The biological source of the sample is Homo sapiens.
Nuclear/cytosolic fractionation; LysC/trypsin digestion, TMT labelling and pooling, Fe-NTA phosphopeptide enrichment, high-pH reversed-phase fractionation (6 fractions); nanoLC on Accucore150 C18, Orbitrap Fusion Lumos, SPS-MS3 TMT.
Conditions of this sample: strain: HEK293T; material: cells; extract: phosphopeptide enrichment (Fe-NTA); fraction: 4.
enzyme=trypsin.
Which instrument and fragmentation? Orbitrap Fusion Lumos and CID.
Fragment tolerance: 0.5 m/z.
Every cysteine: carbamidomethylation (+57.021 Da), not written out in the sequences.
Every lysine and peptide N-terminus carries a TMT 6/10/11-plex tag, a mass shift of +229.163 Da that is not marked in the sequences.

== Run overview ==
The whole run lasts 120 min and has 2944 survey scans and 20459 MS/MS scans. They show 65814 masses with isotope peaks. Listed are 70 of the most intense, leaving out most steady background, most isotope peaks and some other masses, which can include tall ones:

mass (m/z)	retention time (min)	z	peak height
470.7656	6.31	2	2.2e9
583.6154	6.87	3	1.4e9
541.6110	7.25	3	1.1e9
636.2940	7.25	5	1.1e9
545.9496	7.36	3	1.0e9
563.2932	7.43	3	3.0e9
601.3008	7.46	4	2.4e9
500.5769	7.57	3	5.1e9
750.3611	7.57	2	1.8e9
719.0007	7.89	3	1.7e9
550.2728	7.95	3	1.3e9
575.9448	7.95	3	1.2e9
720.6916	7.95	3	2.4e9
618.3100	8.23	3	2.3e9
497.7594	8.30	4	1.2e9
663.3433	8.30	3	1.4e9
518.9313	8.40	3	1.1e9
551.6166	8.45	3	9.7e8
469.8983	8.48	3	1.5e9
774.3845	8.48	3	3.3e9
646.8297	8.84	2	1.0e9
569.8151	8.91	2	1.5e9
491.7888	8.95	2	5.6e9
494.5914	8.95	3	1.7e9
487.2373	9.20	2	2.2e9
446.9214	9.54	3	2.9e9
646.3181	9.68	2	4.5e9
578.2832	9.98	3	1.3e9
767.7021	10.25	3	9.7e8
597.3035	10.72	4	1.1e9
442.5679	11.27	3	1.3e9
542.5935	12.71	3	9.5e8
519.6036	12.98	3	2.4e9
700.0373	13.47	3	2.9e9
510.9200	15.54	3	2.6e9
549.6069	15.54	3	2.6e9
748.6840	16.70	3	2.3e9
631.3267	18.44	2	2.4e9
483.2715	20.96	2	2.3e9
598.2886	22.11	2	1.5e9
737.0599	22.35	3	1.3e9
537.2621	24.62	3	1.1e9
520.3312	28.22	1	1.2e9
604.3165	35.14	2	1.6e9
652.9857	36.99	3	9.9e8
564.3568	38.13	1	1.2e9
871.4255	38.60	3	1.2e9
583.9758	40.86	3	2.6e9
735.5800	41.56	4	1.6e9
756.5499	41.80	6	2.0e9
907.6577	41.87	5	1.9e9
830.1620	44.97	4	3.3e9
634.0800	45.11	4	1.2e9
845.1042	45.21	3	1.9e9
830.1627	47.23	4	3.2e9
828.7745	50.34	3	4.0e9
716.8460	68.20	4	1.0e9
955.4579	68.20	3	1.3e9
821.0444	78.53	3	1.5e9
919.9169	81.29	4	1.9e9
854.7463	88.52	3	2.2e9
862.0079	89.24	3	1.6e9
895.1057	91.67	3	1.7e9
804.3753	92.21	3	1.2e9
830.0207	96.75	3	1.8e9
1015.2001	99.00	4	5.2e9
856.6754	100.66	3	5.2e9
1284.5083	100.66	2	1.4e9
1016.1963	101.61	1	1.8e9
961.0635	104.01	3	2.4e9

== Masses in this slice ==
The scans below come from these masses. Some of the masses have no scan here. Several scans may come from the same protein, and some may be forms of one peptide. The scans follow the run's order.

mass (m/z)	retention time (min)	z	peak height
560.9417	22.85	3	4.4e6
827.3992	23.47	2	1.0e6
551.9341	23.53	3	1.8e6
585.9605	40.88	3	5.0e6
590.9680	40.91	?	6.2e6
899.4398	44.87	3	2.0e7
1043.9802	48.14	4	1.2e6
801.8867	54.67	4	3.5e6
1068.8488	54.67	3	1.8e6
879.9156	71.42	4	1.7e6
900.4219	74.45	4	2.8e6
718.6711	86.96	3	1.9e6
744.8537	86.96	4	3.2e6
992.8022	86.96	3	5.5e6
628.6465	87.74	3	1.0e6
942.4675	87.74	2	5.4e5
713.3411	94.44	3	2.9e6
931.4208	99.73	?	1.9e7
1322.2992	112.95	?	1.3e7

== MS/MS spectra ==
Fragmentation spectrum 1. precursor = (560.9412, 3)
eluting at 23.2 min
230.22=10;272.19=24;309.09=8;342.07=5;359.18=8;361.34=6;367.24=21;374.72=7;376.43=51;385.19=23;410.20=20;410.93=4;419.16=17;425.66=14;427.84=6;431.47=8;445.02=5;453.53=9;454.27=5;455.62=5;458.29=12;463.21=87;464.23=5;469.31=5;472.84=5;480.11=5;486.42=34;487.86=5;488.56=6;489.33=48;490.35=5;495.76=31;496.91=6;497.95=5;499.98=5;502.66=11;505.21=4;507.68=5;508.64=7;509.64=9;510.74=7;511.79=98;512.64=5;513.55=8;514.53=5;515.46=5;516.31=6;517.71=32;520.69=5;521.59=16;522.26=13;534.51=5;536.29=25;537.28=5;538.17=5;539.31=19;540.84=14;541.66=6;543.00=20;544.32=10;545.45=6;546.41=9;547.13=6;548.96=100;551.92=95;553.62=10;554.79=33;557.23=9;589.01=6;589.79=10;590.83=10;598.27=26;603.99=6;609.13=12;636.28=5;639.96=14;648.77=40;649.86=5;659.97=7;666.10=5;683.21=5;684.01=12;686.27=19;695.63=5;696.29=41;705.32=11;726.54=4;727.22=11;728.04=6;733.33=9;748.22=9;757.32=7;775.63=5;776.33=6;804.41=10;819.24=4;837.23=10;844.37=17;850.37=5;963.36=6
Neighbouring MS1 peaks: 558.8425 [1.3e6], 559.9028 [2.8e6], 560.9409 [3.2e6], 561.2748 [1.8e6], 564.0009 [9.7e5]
Annotated peaks: 272.19 -> y2 +PR | 385.19 -> y3 +L | 486.42 -> y4 +T | 557.23 -> y5 +A | 686.27 -> y6 +E | 757.32 -> y7 +A | 844.37 -> y8 +S | 458.29 -> y9^2 +A | 837.23 -> b6 | 598.27 -> b10^2 | 648.77 -> b11^2 +T | 367.24 -> y3-18 | 539.31 -> y5-18 | 748.22 -> b5-18 | 489.33 -> b8-18^2 | 639.96 -> b11-18^2 | 696.29 -> b12-18^2 | 705.32 -> b12^2 or b13-98^2 | 554.79 -> precursor-18^3
Call: GS[Phospho]PNTASAEATLPR (prob. 85%); else GSPNT[Phospho]ASAEATLPR (prob. 5%)
The doubt is over which residue is modified.
From: Integrator complex assembly factor BRAT1 (BRAT1, Q6PJG6)

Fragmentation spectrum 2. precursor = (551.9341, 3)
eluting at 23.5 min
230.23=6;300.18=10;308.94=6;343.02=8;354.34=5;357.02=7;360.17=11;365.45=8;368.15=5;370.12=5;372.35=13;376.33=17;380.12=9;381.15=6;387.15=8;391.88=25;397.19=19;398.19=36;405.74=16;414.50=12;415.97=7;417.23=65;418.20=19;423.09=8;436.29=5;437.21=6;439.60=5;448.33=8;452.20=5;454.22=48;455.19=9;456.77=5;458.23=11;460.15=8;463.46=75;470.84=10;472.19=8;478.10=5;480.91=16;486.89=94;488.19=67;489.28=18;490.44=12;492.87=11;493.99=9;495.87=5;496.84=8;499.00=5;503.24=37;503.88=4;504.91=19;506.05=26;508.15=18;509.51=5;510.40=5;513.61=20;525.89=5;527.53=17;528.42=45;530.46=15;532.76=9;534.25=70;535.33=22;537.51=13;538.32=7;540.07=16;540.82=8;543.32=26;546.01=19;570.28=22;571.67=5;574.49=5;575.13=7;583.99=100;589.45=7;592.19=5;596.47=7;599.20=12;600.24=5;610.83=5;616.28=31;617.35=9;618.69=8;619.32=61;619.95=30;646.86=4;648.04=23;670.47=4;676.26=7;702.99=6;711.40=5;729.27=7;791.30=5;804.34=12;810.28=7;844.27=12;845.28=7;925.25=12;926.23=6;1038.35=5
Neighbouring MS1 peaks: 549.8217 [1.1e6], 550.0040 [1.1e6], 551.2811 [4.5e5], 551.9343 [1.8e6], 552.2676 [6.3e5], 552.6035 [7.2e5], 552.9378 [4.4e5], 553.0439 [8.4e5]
Annotated peaks: 360.17 -> y4 | 417.23 -> y5 +G | 488.19 -> y6 +A | 616.28 -> y7 +Q | 729.27 -> y8 +L | 365.45 -> y8^2 | 844.27 -> y9 +D | 423.09 -> y9^2 | 534.25 -> b2 +HS[Phospho] | 810.28 -> b4 +YI | 405.74 -> b4^2 | 925.25 -> b5 +D | 463.46 -> b5^2 | 1038.35 -> b6 +L | 583.99 -> b7^2 +Q | 619.32 -> b8^2 +A | 648.04 -> b9^2 +G | 676.26 -> b10^2 +G | 436.29 -> b2-98 | 570.28 -> b8-98^2 | 300.18 -> b3-98^2 or y7-17^2 | 546.01 -> precursor-18^3 | 418.20 -> y5 M+1 | 489.28 -> y6 M+1 | 535.33 -> b2 M+1 | 617.35 -> y7 M+1 | 845.28 -> y9 M+1 | 926.23 -> b5 M+1
Call: HS[Phospho]YIDLQAGGGAR (prob. 90%); else HSY[Phospho]IDLQAGGGAR (prob. 5%)
The doubt is over which residue is modified.
From: Protein FAM171A2 (FAM171A2, A8MVW0)

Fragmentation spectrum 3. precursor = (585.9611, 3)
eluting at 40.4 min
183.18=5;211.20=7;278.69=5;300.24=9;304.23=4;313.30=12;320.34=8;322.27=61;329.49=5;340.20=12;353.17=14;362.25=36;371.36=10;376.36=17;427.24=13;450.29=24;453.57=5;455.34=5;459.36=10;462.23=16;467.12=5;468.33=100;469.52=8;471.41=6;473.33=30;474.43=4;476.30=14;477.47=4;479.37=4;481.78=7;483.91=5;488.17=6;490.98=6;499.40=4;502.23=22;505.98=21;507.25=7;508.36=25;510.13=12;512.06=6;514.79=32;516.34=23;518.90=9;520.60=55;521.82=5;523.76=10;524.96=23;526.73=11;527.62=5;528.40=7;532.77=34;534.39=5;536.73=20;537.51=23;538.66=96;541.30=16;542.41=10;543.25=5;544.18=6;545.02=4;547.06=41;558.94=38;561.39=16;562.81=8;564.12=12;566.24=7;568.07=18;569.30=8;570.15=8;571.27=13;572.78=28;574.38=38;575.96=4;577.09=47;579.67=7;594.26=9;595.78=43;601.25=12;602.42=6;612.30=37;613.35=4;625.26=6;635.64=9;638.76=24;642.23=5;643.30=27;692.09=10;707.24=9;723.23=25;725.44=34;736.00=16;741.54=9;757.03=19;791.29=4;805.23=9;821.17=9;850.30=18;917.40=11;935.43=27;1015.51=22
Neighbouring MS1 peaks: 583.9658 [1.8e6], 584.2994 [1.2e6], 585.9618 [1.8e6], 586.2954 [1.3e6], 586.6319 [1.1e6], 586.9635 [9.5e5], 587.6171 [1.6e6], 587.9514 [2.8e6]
Annotated peaks: 468.33 -> y4 | 805.23 -> y7 +IGS[Phospho] | 1015.51 -> y9 +PI | 508.36 -> y9^2 | 642.23 -> y11^2 +TS[Phospho] | 473.33 -> b2 +RS | 574.38 -> b3 +T | 476.30 -> b6^2 +S[Phospho]PI | 532.77 -> b7^2 +I | 561.39 -> b8^2 +G | 353.17 -> y3-18 | 450.29 -> y4-18 | 455.34 -> b2-18 | 643.30 -> b4-98 | 322.27 -> b4-98^2 | 427.24 -> b6-98^2 | 483.91 -> b7-98^2 | 595.78 -> b9-98^2 | 371.36 -> y3 or b4^2 | 469.52 -> y4 M+1 | 474.43 -> b2 M+1
Call: RSTS[Phospho]PIIGS[Phospho]PPVR (prob. 45%); else RS[Phospho]TSPIIGS[Phospho]PPVR (prob. 20%); else RS[Phospho]TS[Phospho]PIIGSPPVR (prob. 10%); else RST[Phospho]S[Phospho]PIIGSPPVR (prob. 10%)
The doubt is over which residue is modified.
From: Protein PAT1 homolog 1 (PATL1, Q86TB9)

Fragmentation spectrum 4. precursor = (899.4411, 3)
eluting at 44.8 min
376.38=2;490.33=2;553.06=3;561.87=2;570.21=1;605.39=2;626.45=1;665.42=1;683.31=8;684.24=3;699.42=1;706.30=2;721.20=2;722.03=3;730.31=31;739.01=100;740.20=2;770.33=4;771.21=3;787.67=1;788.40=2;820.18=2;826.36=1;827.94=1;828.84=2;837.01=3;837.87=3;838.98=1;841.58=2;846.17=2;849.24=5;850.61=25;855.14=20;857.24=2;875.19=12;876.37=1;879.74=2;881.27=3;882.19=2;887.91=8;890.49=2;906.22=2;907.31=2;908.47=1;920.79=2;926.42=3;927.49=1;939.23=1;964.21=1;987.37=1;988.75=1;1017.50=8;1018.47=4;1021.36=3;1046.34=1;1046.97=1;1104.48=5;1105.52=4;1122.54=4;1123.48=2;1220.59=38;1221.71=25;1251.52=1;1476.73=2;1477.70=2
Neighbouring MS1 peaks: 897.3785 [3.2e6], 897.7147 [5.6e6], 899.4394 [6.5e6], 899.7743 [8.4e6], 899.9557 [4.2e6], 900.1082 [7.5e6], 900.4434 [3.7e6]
Annotated peaks: 490.33 -> y2 +NK | 706.30 -> y4 +TD | 820.18 -> y5 +N | 907.31 -> y6 +S | 1021.36 -> y7 +N | 837.01 -> y13^2 | 770.33 -> b5 | 1220.59 -> b9 | 926.42 -> b7-98 | 730.31 -> y11-17^2 or y11-18^2 | 739.01 -> y11^2 or b12-98^2 | 771.21 -> b5 M+1 | 908.47 -> y6 M+1 | 927.49 -> b7-98 M+1 | 1221.71 -> b9 M+1
Call: VLQEASS[Phospho]PVPQETNSNTDNK (prob. 90%); else VLQEAS[Phospho]SPVPQETNSNTDNK (prob. 5%)
The doubt is over which residue is modified.
From: Zinc finger homeobox protein 4 (ZFHX4, Q86UP3)

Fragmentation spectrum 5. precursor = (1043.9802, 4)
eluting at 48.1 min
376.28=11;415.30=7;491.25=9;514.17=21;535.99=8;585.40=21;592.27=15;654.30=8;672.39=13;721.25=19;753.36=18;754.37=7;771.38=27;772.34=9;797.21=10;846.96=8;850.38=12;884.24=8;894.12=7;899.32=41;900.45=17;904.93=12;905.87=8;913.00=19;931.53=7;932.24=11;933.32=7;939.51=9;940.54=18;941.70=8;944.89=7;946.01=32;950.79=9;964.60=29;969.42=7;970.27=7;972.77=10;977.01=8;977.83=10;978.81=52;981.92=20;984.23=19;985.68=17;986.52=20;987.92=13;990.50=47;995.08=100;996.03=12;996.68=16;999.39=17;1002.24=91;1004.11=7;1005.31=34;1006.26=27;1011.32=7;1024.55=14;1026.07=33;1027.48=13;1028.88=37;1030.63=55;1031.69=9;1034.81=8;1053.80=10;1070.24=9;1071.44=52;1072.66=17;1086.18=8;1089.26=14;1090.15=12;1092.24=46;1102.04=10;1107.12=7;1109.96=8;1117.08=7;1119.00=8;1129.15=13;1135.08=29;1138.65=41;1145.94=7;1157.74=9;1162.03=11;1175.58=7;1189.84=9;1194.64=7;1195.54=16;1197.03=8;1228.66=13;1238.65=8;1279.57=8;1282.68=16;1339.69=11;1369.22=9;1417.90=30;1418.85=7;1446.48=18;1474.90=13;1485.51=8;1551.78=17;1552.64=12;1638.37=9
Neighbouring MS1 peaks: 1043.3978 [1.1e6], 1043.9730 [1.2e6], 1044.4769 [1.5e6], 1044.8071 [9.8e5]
Annotated peaks: 376.28 -> y1 +K | 491.25 -> y2 +D | 592.27 -> y3 +T | 721.25 -> y4 +E | 850.38 -> y5 +E | 1109.96 -> y15^2 | 1138.65 -> y16^2 +G | 797.21 -> y17^3 +I | 1238.65 -> y18^2 +S | 1369.22 -> y21^2 +SSS | 1417.90 -> y22^2 +P | 1446.48 -> y23^2 +G | 964.60 -> y23^3 | 1551.78 -> y26^2 +PGG | 415.30 -> b2 +NA | 514.17 -> b3 +V | 672.39 -> b5 +AS | 771.38 -> b6 +V | 899.32 -> b7 +Q | 981.92 -> y13-98^2 | 1145.94 -> y17-98^2 | 654.30 -> b5-18 | 753.36 -> b6-18 | 1002.24 -> y25^3 or y26-98^3 | 772.34 -> b6 M+1 | 900.45 -> b7 M+1
Call: NAVASVQNGPGGGPSSSSIGSASKSDES[Phospho]ST[Phospho]EETDK picked at isotope +1 (prob. 10%); else NAVASVQNGPGGGPSSSSIGSASKS[Phospho]DESST[Phospho]EETDK picked at isotope +1 (prob. 10%); else NAVASVQNGPGGGPSSSSIGSASKSDESS[Phospho]T[Phospho]EETDK picked at isotope +1 (prob. 10%); else NAVASVQNGPGGGPSSSSIGSASKS[Phospho]DESS[Phospho]TEETDK picked at isotope +1 (prob. 10%); else anything else (prob. 60%)
The doubt is over which residue is modified.
From: THO complex subunit 2 (THOC2, Q8NI27), if the peptide is right

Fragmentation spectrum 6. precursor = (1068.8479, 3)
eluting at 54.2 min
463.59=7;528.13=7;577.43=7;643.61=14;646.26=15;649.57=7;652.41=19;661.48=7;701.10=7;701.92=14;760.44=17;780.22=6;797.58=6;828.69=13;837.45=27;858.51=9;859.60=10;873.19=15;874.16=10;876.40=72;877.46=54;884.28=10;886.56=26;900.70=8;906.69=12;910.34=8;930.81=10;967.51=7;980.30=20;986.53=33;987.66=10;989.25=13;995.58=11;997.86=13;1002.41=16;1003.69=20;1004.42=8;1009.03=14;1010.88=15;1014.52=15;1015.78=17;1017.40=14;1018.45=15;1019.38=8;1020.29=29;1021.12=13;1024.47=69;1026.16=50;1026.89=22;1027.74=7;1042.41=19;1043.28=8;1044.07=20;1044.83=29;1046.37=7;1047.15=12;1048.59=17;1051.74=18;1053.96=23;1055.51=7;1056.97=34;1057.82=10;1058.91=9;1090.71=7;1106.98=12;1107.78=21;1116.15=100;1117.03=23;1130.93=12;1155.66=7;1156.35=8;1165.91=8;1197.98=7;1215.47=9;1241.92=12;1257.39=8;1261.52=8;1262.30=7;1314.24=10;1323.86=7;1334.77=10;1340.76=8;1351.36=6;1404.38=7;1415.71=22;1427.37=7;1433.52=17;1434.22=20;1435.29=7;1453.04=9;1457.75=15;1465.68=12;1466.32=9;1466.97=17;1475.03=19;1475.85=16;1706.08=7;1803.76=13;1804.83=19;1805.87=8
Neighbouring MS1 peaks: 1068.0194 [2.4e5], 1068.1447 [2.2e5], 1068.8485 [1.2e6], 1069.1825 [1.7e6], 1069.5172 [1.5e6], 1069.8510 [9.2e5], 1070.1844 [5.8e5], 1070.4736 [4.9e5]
Annotated peaks: 577.43 -> y3 +NSK | 876.40 -> y6 +PTT | 886.56 -> y14^2 | 1453.04 -> y25^2 | 646.26 -> b4 | 760.44 -> b5 +N | 986.53 -> b7 +LL | 1334.77 -> b11 | 1803.76 -> b16 | 661.48 -> y4-17 | 858.51 -> y6-18 | 1055.51 -> b8-18 | 1116.15 -> b20-98^2 | 987.66 -> b7 M+1
Call: ASEENLLSSSSVPSADRDSS[Phospho]PTTNSK (prob. 95%)
From: Eukaryotic translation initiation factor 4E transporter (EIF4ENIF1, Q9NRA8)

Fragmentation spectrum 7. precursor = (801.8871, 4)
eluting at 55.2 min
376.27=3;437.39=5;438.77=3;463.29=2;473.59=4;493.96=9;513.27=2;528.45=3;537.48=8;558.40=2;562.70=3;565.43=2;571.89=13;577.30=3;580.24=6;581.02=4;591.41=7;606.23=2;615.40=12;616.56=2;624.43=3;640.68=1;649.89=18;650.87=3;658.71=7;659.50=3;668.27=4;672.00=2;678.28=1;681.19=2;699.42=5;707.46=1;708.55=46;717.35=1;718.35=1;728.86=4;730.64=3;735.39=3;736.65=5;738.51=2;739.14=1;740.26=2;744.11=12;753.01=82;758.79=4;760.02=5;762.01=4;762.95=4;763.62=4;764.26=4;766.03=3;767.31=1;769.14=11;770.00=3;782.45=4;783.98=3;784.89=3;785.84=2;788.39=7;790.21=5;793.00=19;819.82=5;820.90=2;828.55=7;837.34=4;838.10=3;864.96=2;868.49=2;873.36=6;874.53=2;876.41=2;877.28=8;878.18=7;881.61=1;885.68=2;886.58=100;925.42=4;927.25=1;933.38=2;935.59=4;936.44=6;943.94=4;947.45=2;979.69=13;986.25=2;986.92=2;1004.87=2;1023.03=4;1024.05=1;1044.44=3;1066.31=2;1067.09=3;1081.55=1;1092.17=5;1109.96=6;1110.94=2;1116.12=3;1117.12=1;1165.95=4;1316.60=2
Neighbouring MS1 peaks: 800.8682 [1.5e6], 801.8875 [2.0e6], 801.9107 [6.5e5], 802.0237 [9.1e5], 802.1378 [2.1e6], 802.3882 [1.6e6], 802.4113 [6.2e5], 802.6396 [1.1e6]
Annotated peaks: 376.27 -> y1 +K | 577.30 -> y3 +NS | 886.58 -> y14^2 | 979.69 -> y16^2 +SV | 1023.03 -> y17^2 +S | 1109.96 -> y19^2 +SS | 873.36 -> b6 | 493.96 -> b7^2 +L | 537.48 -> b8^2 +S | 649.89 -> y17-98^3 | 1116.12 -> b20-98^2 | 874.53 -> b6 M+1
Call: ASEENLLSSSSVPSADRDSS[Phospho]PTTNSK (prob. 90%); else ASEENLLSSSSVPSADRDS[Phospho]SPTTNSK (prob. 5%)
The doubt is over which residue is modified.
From: Eukaryotic translation initiation factor 4E transporter (EIF4ENIF1, Q9NRA8)

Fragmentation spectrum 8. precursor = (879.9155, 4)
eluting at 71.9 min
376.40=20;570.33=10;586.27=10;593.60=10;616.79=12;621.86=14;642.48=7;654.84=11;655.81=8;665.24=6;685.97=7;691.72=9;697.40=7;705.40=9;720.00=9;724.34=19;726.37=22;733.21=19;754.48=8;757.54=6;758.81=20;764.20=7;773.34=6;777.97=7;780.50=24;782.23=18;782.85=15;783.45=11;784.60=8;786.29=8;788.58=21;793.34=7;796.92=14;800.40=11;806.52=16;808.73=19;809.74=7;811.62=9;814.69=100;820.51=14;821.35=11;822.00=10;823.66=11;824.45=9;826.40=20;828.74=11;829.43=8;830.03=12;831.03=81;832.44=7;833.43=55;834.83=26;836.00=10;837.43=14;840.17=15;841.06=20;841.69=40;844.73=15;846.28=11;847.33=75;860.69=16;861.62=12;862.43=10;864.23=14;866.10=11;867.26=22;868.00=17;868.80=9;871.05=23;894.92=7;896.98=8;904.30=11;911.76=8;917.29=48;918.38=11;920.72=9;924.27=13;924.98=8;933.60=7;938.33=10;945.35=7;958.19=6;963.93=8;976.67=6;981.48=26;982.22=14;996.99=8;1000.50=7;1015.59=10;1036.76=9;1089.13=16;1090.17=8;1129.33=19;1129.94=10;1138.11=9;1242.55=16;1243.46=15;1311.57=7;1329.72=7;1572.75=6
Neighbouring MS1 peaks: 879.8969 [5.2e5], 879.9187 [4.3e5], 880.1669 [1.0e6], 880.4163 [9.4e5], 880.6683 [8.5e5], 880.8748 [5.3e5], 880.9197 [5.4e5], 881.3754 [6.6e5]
Annotated peaks: 376.40 -> y1 +K | 570.33 -> y3 +GH | 800.40 -> y5 +DD | 754.48 -> y11^2 | 833.43 -> y13^2 +TG | 1138.11 -> y18^2 | 796.92 -> y19^3 +L | 586.27 -> b3 +IQD | 917.29 -> b6 +SDE | 1242.55 -> b9 +PDL | 1329.72 -> b10 +S | 981.48 -> y16-98^2 | 764.20 -> y19-98^3 | 1311.57 -> b10-18 | 918.38 -> b6 M+1 | 1243.46 -> b9 M+1
Call: IQDSDEPDLSQNS[Phospho]ITGEHSQLLDDGHK (prob. 60%); else IQDSDEPDLSQNSIT[Phospho]GEHSQLLDDGHK (prob. 25%); else IQDSDEPDLS[Phospho]QNSITGEHSQLLDDGHK (prob. 10%)
The doubt is over which residue is modified.
From: Isoform 2 of Solute carrier family 12 member 6 (SLC12A6, Q9UHW9-2)

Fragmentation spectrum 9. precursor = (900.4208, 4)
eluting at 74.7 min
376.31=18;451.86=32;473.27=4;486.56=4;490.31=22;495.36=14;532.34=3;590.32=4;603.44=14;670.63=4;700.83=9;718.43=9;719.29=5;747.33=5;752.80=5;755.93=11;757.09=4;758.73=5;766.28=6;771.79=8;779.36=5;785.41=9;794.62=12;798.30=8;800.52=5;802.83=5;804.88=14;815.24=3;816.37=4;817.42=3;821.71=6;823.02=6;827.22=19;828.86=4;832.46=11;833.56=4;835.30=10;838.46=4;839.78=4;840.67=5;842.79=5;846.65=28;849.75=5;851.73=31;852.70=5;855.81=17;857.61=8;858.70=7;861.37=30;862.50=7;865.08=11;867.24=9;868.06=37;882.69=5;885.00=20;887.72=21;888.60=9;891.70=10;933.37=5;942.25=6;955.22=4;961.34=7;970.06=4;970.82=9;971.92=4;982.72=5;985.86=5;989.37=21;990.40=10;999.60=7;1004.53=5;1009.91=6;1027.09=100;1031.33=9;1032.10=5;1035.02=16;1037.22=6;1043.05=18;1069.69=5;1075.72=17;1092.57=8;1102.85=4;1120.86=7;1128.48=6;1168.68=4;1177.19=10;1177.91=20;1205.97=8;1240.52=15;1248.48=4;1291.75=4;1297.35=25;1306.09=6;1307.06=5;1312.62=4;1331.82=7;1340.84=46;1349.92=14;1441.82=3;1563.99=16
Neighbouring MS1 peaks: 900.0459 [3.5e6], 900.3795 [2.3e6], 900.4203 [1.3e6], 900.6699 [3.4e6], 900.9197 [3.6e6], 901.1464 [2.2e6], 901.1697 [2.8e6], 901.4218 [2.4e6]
Annotated peaks: 376.31 -> y1 +K | 490.31 -> y2 +N | 603.44 -> y3 +L | 718.43 -> y4 +D | 451.86 -> y6^2 +PS | 989.37 -> y7 +S | 495.36 -> y7^2 | 970.82 -> b13^2 | 1035.02 -> b14^2 +E | 1177.19 -> b17^2 +NGL | 1205.97 -> b18^2 +G | 473.27 -> y2-17 | 857.61 -> b12-98^2 | 985.86 -> b14-98^2 | 1043.05 -> b15-98^2 | 1240.52 -> b19-17^2 or b19-18^2 | 719.29 -> y4 M+1 | 990.40 -> y7 M+1
Call: S[Phospho]S[Phospho]QGTESGKDSEQENGLGSLSPSDLNK (prob. 30%); else SSQGT[Phospho]ES[Phospho]GKDSEQENGLGSLSPSDLNK (prob. 15%); else SS[Phospho]QGT[Phospho]ESGKDSEQENGLGSLSPSDLNK (prob. 10%); else SS[Phospho]QGTES[Phospho]GKDSEQENGLGSLSPSDLNK (prob. 10%); else anything else (prob. 35%)
The doubt is over which residue is modified.
From: Telomerase-binding protein EST1A (SMG6, Q86US8), if the peptide is right

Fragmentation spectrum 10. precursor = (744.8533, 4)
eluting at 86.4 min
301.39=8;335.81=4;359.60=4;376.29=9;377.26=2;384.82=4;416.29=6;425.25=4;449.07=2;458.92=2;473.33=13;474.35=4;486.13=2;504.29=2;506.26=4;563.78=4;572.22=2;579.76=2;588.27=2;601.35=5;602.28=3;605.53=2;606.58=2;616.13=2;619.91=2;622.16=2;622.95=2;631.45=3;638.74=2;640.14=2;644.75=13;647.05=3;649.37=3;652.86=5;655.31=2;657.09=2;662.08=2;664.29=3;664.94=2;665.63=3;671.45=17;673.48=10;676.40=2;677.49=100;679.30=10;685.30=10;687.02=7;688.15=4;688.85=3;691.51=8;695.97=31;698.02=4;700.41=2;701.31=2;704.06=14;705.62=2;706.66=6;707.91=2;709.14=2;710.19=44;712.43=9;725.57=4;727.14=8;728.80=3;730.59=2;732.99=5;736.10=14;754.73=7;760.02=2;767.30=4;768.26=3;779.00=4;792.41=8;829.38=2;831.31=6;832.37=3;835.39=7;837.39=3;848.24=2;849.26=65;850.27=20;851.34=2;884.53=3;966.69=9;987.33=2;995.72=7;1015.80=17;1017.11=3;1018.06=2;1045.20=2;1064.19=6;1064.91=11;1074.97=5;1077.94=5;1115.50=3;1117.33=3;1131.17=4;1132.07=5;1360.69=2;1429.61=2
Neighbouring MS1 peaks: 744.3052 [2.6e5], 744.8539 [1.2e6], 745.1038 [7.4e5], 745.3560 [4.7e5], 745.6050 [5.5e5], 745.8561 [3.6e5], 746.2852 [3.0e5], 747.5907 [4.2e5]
Annotated peaks: 376.29 -> y1 +K | 601.35 -> y3 +PQ | 301.39 -> y3^2 | 1015.80 -> y16^2 | 1064.91 -> y17^2 +P | 649.37 -> b4 | 736.10 -> b5 +S | 849.26 -> b6 +L | 767.30 -> b12^2 | 673.48 -> y11-98^2 | 1115.50 -> y19-98^2 | 831.31 -> b6-18 | 377.26 -> y1 M+1 | 850.27 -> b6 M+1
Call: QAGYSLPPS[Phospho]PLISTEDGGES[Phospho]PQK (prob. 90%)
From: Zinc finger homeobox protein 4 (ZFHX4, Q86UP3)

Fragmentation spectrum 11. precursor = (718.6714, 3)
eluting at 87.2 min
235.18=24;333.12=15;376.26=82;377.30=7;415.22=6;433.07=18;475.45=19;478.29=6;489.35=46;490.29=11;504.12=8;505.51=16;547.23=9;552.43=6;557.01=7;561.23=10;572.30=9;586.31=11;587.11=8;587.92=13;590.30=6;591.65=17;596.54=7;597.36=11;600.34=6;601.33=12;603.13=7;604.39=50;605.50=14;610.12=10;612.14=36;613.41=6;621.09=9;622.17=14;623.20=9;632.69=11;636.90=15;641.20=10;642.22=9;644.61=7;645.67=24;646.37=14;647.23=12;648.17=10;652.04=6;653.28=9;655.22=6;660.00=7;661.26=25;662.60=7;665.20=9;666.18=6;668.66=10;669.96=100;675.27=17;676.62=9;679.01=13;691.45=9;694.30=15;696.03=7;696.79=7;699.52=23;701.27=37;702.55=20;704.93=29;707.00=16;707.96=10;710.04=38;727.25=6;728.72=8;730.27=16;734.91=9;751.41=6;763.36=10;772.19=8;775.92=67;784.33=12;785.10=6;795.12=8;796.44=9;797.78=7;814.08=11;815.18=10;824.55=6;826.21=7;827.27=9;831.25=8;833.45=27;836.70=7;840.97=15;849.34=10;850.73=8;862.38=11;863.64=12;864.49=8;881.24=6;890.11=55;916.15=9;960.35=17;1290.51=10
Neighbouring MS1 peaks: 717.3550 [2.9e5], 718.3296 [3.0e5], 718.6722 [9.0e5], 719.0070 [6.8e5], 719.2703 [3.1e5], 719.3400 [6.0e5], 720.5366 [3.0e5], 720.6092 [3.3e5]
Annotated peaks: 376.26 -> y1 +K | 489.35 -> y2 +L | 604.39 -> y3 +D | 662.60 -> y10^2 | 730.27 -> b4 | 831.25 -> b5 +T | 960.35 -> b6 +E | 610.12 -> b9^2 +SGD | 1290.51 -> b10 +A | 645.67 -> b10^2 | 775.92 -> b12^2 +FL | 833.45 -> b13^2 +D | 890.11 -> b14^2 +L | 862.38 -> b6-98 | 475.45 -> b7-98^2 | 561.23 -> b9-98^2 | 636.90 -> b10-18^2 | 784.33 -> b13-98^2 | 840.97 -> b14-98^2 | 601.33 -> b9-18^2 or b3 | 377.30 -> y1 M+1 | 490.29 -> y2 M+1 | 605.50 -> y3 M+1
Call: S[Phospho]M[Oxidation]GETESGDAFLDLK (prob. 95%)
From: Eukaryotic translation initiation factor 4E transporter (EIF4ENIF1, Q9NRA8)

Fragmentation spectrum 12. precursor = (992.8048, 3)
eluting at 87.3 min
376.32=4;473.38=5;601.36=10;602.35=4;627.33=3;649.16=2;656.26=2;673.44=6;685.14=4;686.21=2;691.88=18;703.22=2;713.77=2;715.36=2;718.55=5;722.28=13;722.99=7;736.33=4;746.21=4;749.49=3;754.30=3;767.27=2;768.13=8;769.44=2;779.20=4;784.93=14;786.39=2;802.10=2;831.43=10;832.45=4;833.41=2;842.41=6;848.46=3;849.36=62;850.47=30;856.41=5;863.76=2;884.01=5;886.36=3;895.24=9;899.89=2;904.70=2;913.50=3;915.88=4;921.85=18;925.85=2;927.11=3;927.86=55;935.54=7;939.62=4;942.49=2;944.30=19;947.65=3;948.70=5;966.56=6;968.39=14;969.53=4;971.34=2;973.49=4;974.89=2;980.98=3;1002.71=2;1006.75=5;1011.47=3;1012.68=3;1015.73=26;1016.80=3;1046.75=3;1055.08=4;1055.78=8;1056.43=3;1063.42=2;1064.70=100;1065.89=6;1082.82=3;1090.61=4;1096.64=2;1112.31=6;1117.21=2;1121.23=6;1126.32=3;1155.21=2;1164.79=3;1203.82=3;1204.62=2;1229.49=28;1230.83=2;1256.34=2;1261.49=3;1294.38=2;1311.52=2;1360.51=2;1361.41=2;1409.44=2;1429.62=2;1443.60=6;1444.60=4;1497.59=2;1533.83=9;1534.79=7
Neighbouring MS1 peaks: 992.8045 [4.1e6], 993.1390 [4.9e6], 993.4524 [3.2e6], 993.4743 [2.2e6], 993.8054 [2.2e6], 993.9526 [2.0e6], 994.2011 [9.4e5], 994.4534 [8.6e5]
Same neutral mass as scan 10, at another charge. Recurring here: scan 10's b5, b6, y1, y3 and y17^2.
Annotated peaks: 376.32 -> y1 +K | 601.36 -> y3 +PQ | 1011.47 -> y7 | 1126.32 -> y8 +D | 1443.60 -> y11 +STE | 722.28 -> y11^2 | 884.01 -> y14^2 +PLI | 1064.70 -> y17^2 +PPS[Phospho] | 1121.23 -> y18^2 +L | 736.33 -> b5 | 849.36 -> b6 +L | 1533.83 -> b12 | 856.41 -> y6-98 | 913.50 -> y7-98 | 673.44 -> y11-98^2 | 786.39 -> y13-98^2 | 831.43 -> b6-18 | 1015.73 -> y17-98^2 or y16^2 | 602.35 -> y3 M+1 | 850.47 -> b6 M+1 | 1444.60 -> y11 M+1 | 1534.79 -> b12 M+1
Call: QAGYSLPPS[Phospho]PLISTEDGGES[Phospho]PQK (prob. 98%)
From: Zinc finger homeobox protein 4 (ZFHX4, Q86UP3)

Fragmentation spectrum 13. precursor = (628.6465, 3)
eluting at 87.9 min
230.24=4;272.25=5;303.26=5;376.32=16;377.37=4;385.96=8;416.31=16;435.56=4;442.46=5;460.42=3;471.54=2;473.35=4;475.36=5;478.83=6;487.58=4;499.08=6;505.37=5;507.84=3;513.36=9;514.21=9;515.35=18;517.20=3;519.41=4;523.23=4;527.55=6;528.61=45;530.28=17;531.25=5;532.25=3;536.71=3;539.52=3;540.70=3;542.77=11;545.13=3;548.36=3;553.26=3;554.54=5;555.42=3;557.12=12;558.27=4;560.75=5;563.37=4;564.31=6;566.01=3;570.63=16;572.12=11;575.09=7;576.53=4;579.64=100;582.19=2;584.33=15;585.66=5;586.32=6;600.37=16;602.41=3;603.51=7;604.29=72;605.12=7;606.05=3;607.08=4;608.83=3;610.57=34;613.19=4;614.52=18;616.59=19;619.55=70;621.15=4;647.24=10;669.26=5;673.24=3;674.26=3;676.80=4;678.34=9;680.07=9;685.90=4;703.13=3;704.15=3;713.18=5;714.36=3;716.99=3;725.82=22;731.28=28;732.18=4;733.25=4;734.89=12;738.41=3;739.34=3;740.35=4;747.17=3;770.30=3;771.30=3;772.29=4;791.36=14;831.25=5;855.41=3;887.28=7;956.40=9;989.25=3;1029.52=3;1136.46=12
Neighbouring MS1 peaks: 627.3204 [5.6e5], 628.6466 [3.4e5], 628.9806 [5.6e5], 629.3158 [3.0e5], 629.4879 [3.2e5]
Annotated peaks: 303.26 -> y2 +QR | 416.31 -> y3 +L | 616.59 -> y5 +SL | 731.28 -> y6 +D | 557.12 -> y9^2 +DS[Phospho]V | 614.52 -> y10^2 +D | 442.46 -> b2 +LV | 513.36 -> b3 +A | 600.37 -> b4 +S | 678.34 -> b11^2 | 734.89 -> b12^2 +L | 791.36 -> b13^2 +L | 956.40 -> b8-98 | 528.61 -> b9-98^2 | 725.82 -> b12-18^2 | 732.18 -> y6 M+1
Call: LVASGDDS[Phospho]VDSLLQR (prob. 99%)
From: Histone-lysine N-methyltransferase ASH1L (ASH1L, Q9NR48)

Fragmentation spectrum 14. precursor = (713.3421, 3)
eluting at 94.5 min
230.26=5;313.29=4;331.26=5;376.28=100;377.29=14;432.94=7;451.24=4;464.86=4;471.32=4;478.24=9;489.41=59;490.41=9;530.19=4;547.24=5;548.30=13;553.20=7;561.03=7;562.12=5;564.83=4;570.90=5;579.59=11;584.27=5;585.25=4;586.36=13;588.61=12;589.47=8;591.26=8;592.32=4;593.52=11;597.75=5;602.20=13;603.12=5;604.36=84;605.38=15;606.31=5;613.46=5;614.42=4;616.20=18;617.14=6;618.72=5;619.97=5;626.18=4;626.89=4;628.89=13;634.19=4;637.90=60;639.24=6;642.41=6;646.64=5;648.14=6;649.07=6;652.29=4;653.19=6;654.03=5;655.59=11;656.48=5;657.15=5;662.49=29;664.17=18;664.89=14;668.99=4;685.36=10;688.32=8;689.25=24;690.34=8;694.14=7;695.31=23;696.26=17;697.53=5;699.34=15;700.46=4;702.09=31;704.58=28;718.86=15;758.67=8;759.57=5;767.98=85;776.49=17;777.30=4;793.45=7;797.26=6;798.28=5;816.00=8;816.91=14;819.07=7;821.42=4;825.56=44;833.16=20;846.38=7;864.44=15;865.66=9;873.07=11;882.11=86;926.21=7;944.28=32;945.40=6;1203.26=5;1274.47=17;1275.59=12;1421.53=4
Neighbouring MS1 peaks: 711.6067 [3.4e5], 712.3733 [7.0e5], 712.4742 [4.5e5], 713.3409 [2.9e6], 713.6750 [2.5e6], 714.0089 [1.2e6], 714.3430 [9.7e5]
Relative to scan 11, the neutral mass is about 15.99 Da lighter. Recurring here: scan 11's y1, y2 and y3. Shifted by that mass, divided by the ion's charge: scan 11's b6 to 944.28, b9^2 to 602.20, b10 to 1274.47, b10^2 to 637.90, b12^2 to 767.98.
Annotated peaks: 376.28 -> y1 +K | 489.41 -> y2 +L | 604.36 -> y3 +D | 864.44 -> y5 +FL | 597.75 -> y9^2 | 944.28 -> b6 | 602.20 -> b9^2 +SGD | 1274.47 -> b10 +A | 637.90 -> b10^2 | 1421.53 -> b11 +F | 767.98 -> b12^2 +L | 825.56 -> b13^2 +D | 882.11 -> b14^2 +L | 471.32 -> y2-18 | 586.36 -> y3-18 | 616.20 -> b4-98 | 846.38 -> b6-98 | 553.20 -> b9-98^2 | 628.89 -> b10-18^2 | 702.09 -> b11-18^2 | 718.86 -> b12-98^2 | 776.49 -> b13-98^2 | 833.16 -> b14-98^2 | 873.07 -> b14-18^2 | 662.49 -> y10^2 or b11-98^2 | 377.29 -> y1 M+1 | 490.41 -> y2 M+1 | 605.38 -> y3 M+1 | 617.14 -> b4-98 M+1 | 945.40 -> b6 M+1 | 1275.59 -> b10 M+1
Call: S[Phospho]MGETESGDAFLDLK (prob. 98%)
From: Eukaryotic translation initiation factor 4E transporter (EIF4ENIF1, Q9NRA8)

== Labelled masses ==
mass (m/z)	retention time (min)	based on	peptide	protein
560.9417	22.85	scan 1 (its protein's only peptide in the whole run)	GS[Phospho]PNTASAEATLPR (site uncertain)	BRAT1 (rests on one peptide)
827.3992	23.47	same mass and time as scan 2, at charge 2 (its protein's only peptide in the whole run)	HS[Phospho]YIDLQAGGGAR (site uncertain)	FAM171A2 (rests on one peptide)
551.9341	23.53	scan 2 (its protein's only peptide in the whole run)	HS[Phospho]YIDLQAGGGAR (site uncertain)	FAM171A2 (rests on one peptide)
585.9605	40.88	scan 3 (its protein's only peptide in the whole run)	RSTS[Phospho]PIIGS[Phospho]PPVR (site uncertain)	PATL1 (rests on one peptide)
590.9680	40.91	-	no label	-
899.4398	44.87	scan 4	VLQEASS[Phospho]PVPQETNSNTDNK (site uncertain)	ZFHX4
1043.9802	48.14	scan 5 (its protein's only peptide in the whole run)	NAVASVQNGPGGGPSSSSIGSASKSDES[Phospho]ST[Phospho]EETDK picked at isotope +1 (only a guess)	THOC2, if the peptide is right (rests on one peptide)
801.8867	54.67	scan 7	ASEENLLSSSSVPSADRDSS[Phospho]PTTNSK (site uncertain)	EIF4ENIF1
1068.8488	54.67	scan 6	ASEENLLSSSSVPSADRDSS[Phospho]PTTNSK	EIF4ENIF1
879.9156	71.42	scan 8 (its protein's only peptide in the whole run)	IQDSDEPDLSQNS[Phospho]ITGEHSQLLDDGHK (site uncertain)	SLC12A6 (rests on one peptide)
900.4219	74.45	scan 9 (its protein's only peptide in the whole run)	S[Phospho]S[Phospho]QGTESGKDSEQENGLGSLSPSDLNK (only a guess)	SMG6, if the peptide is right (rests on one peptide)
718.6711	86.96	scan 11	S[Phospho]M[Oxidation]GETESGDAFLDLK	EIF4ENIF1
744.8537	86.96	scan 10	QAGYSLPPS[Phospho]PLISTEDGGES[Phospho]PQK	ZFHX4
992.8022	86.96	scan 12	QAGYSLPPS[Phospho]PLISTEDGGES[Phospho]PQK	ZFHX4
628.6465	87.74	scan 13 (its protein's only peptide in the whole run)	LVASGDDS[Phospho]VDSLLQR	ASH1L (rests on one peptide)
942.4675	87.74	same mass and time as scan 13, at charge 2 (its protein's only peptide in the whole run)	LVASGDDS[Phospho]VDSLLQR	ASH1L (rests on one peptide)
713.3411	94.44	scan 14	S[Phospho]MGETESGDAFLDLK	EIF4ENIF1
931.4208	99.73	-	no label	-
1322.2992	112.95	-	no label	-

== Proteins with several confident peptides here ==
- Scans 4, 10 and 12: 2 peptides of Zinc finger homeobox protein 4 (ZFHX4, Q86UP3). These scans cover residues 1527-1546 and 2659-2681 of its 3567 residues.
- Scans 6, 7, 11 and 14: 2 peptides of Eukaryotic translation initiation factor 4E transporter (EIF4ENIF1, Q9NRA8). These scans cover residues 5-19 and 733-758 of its 985 residues.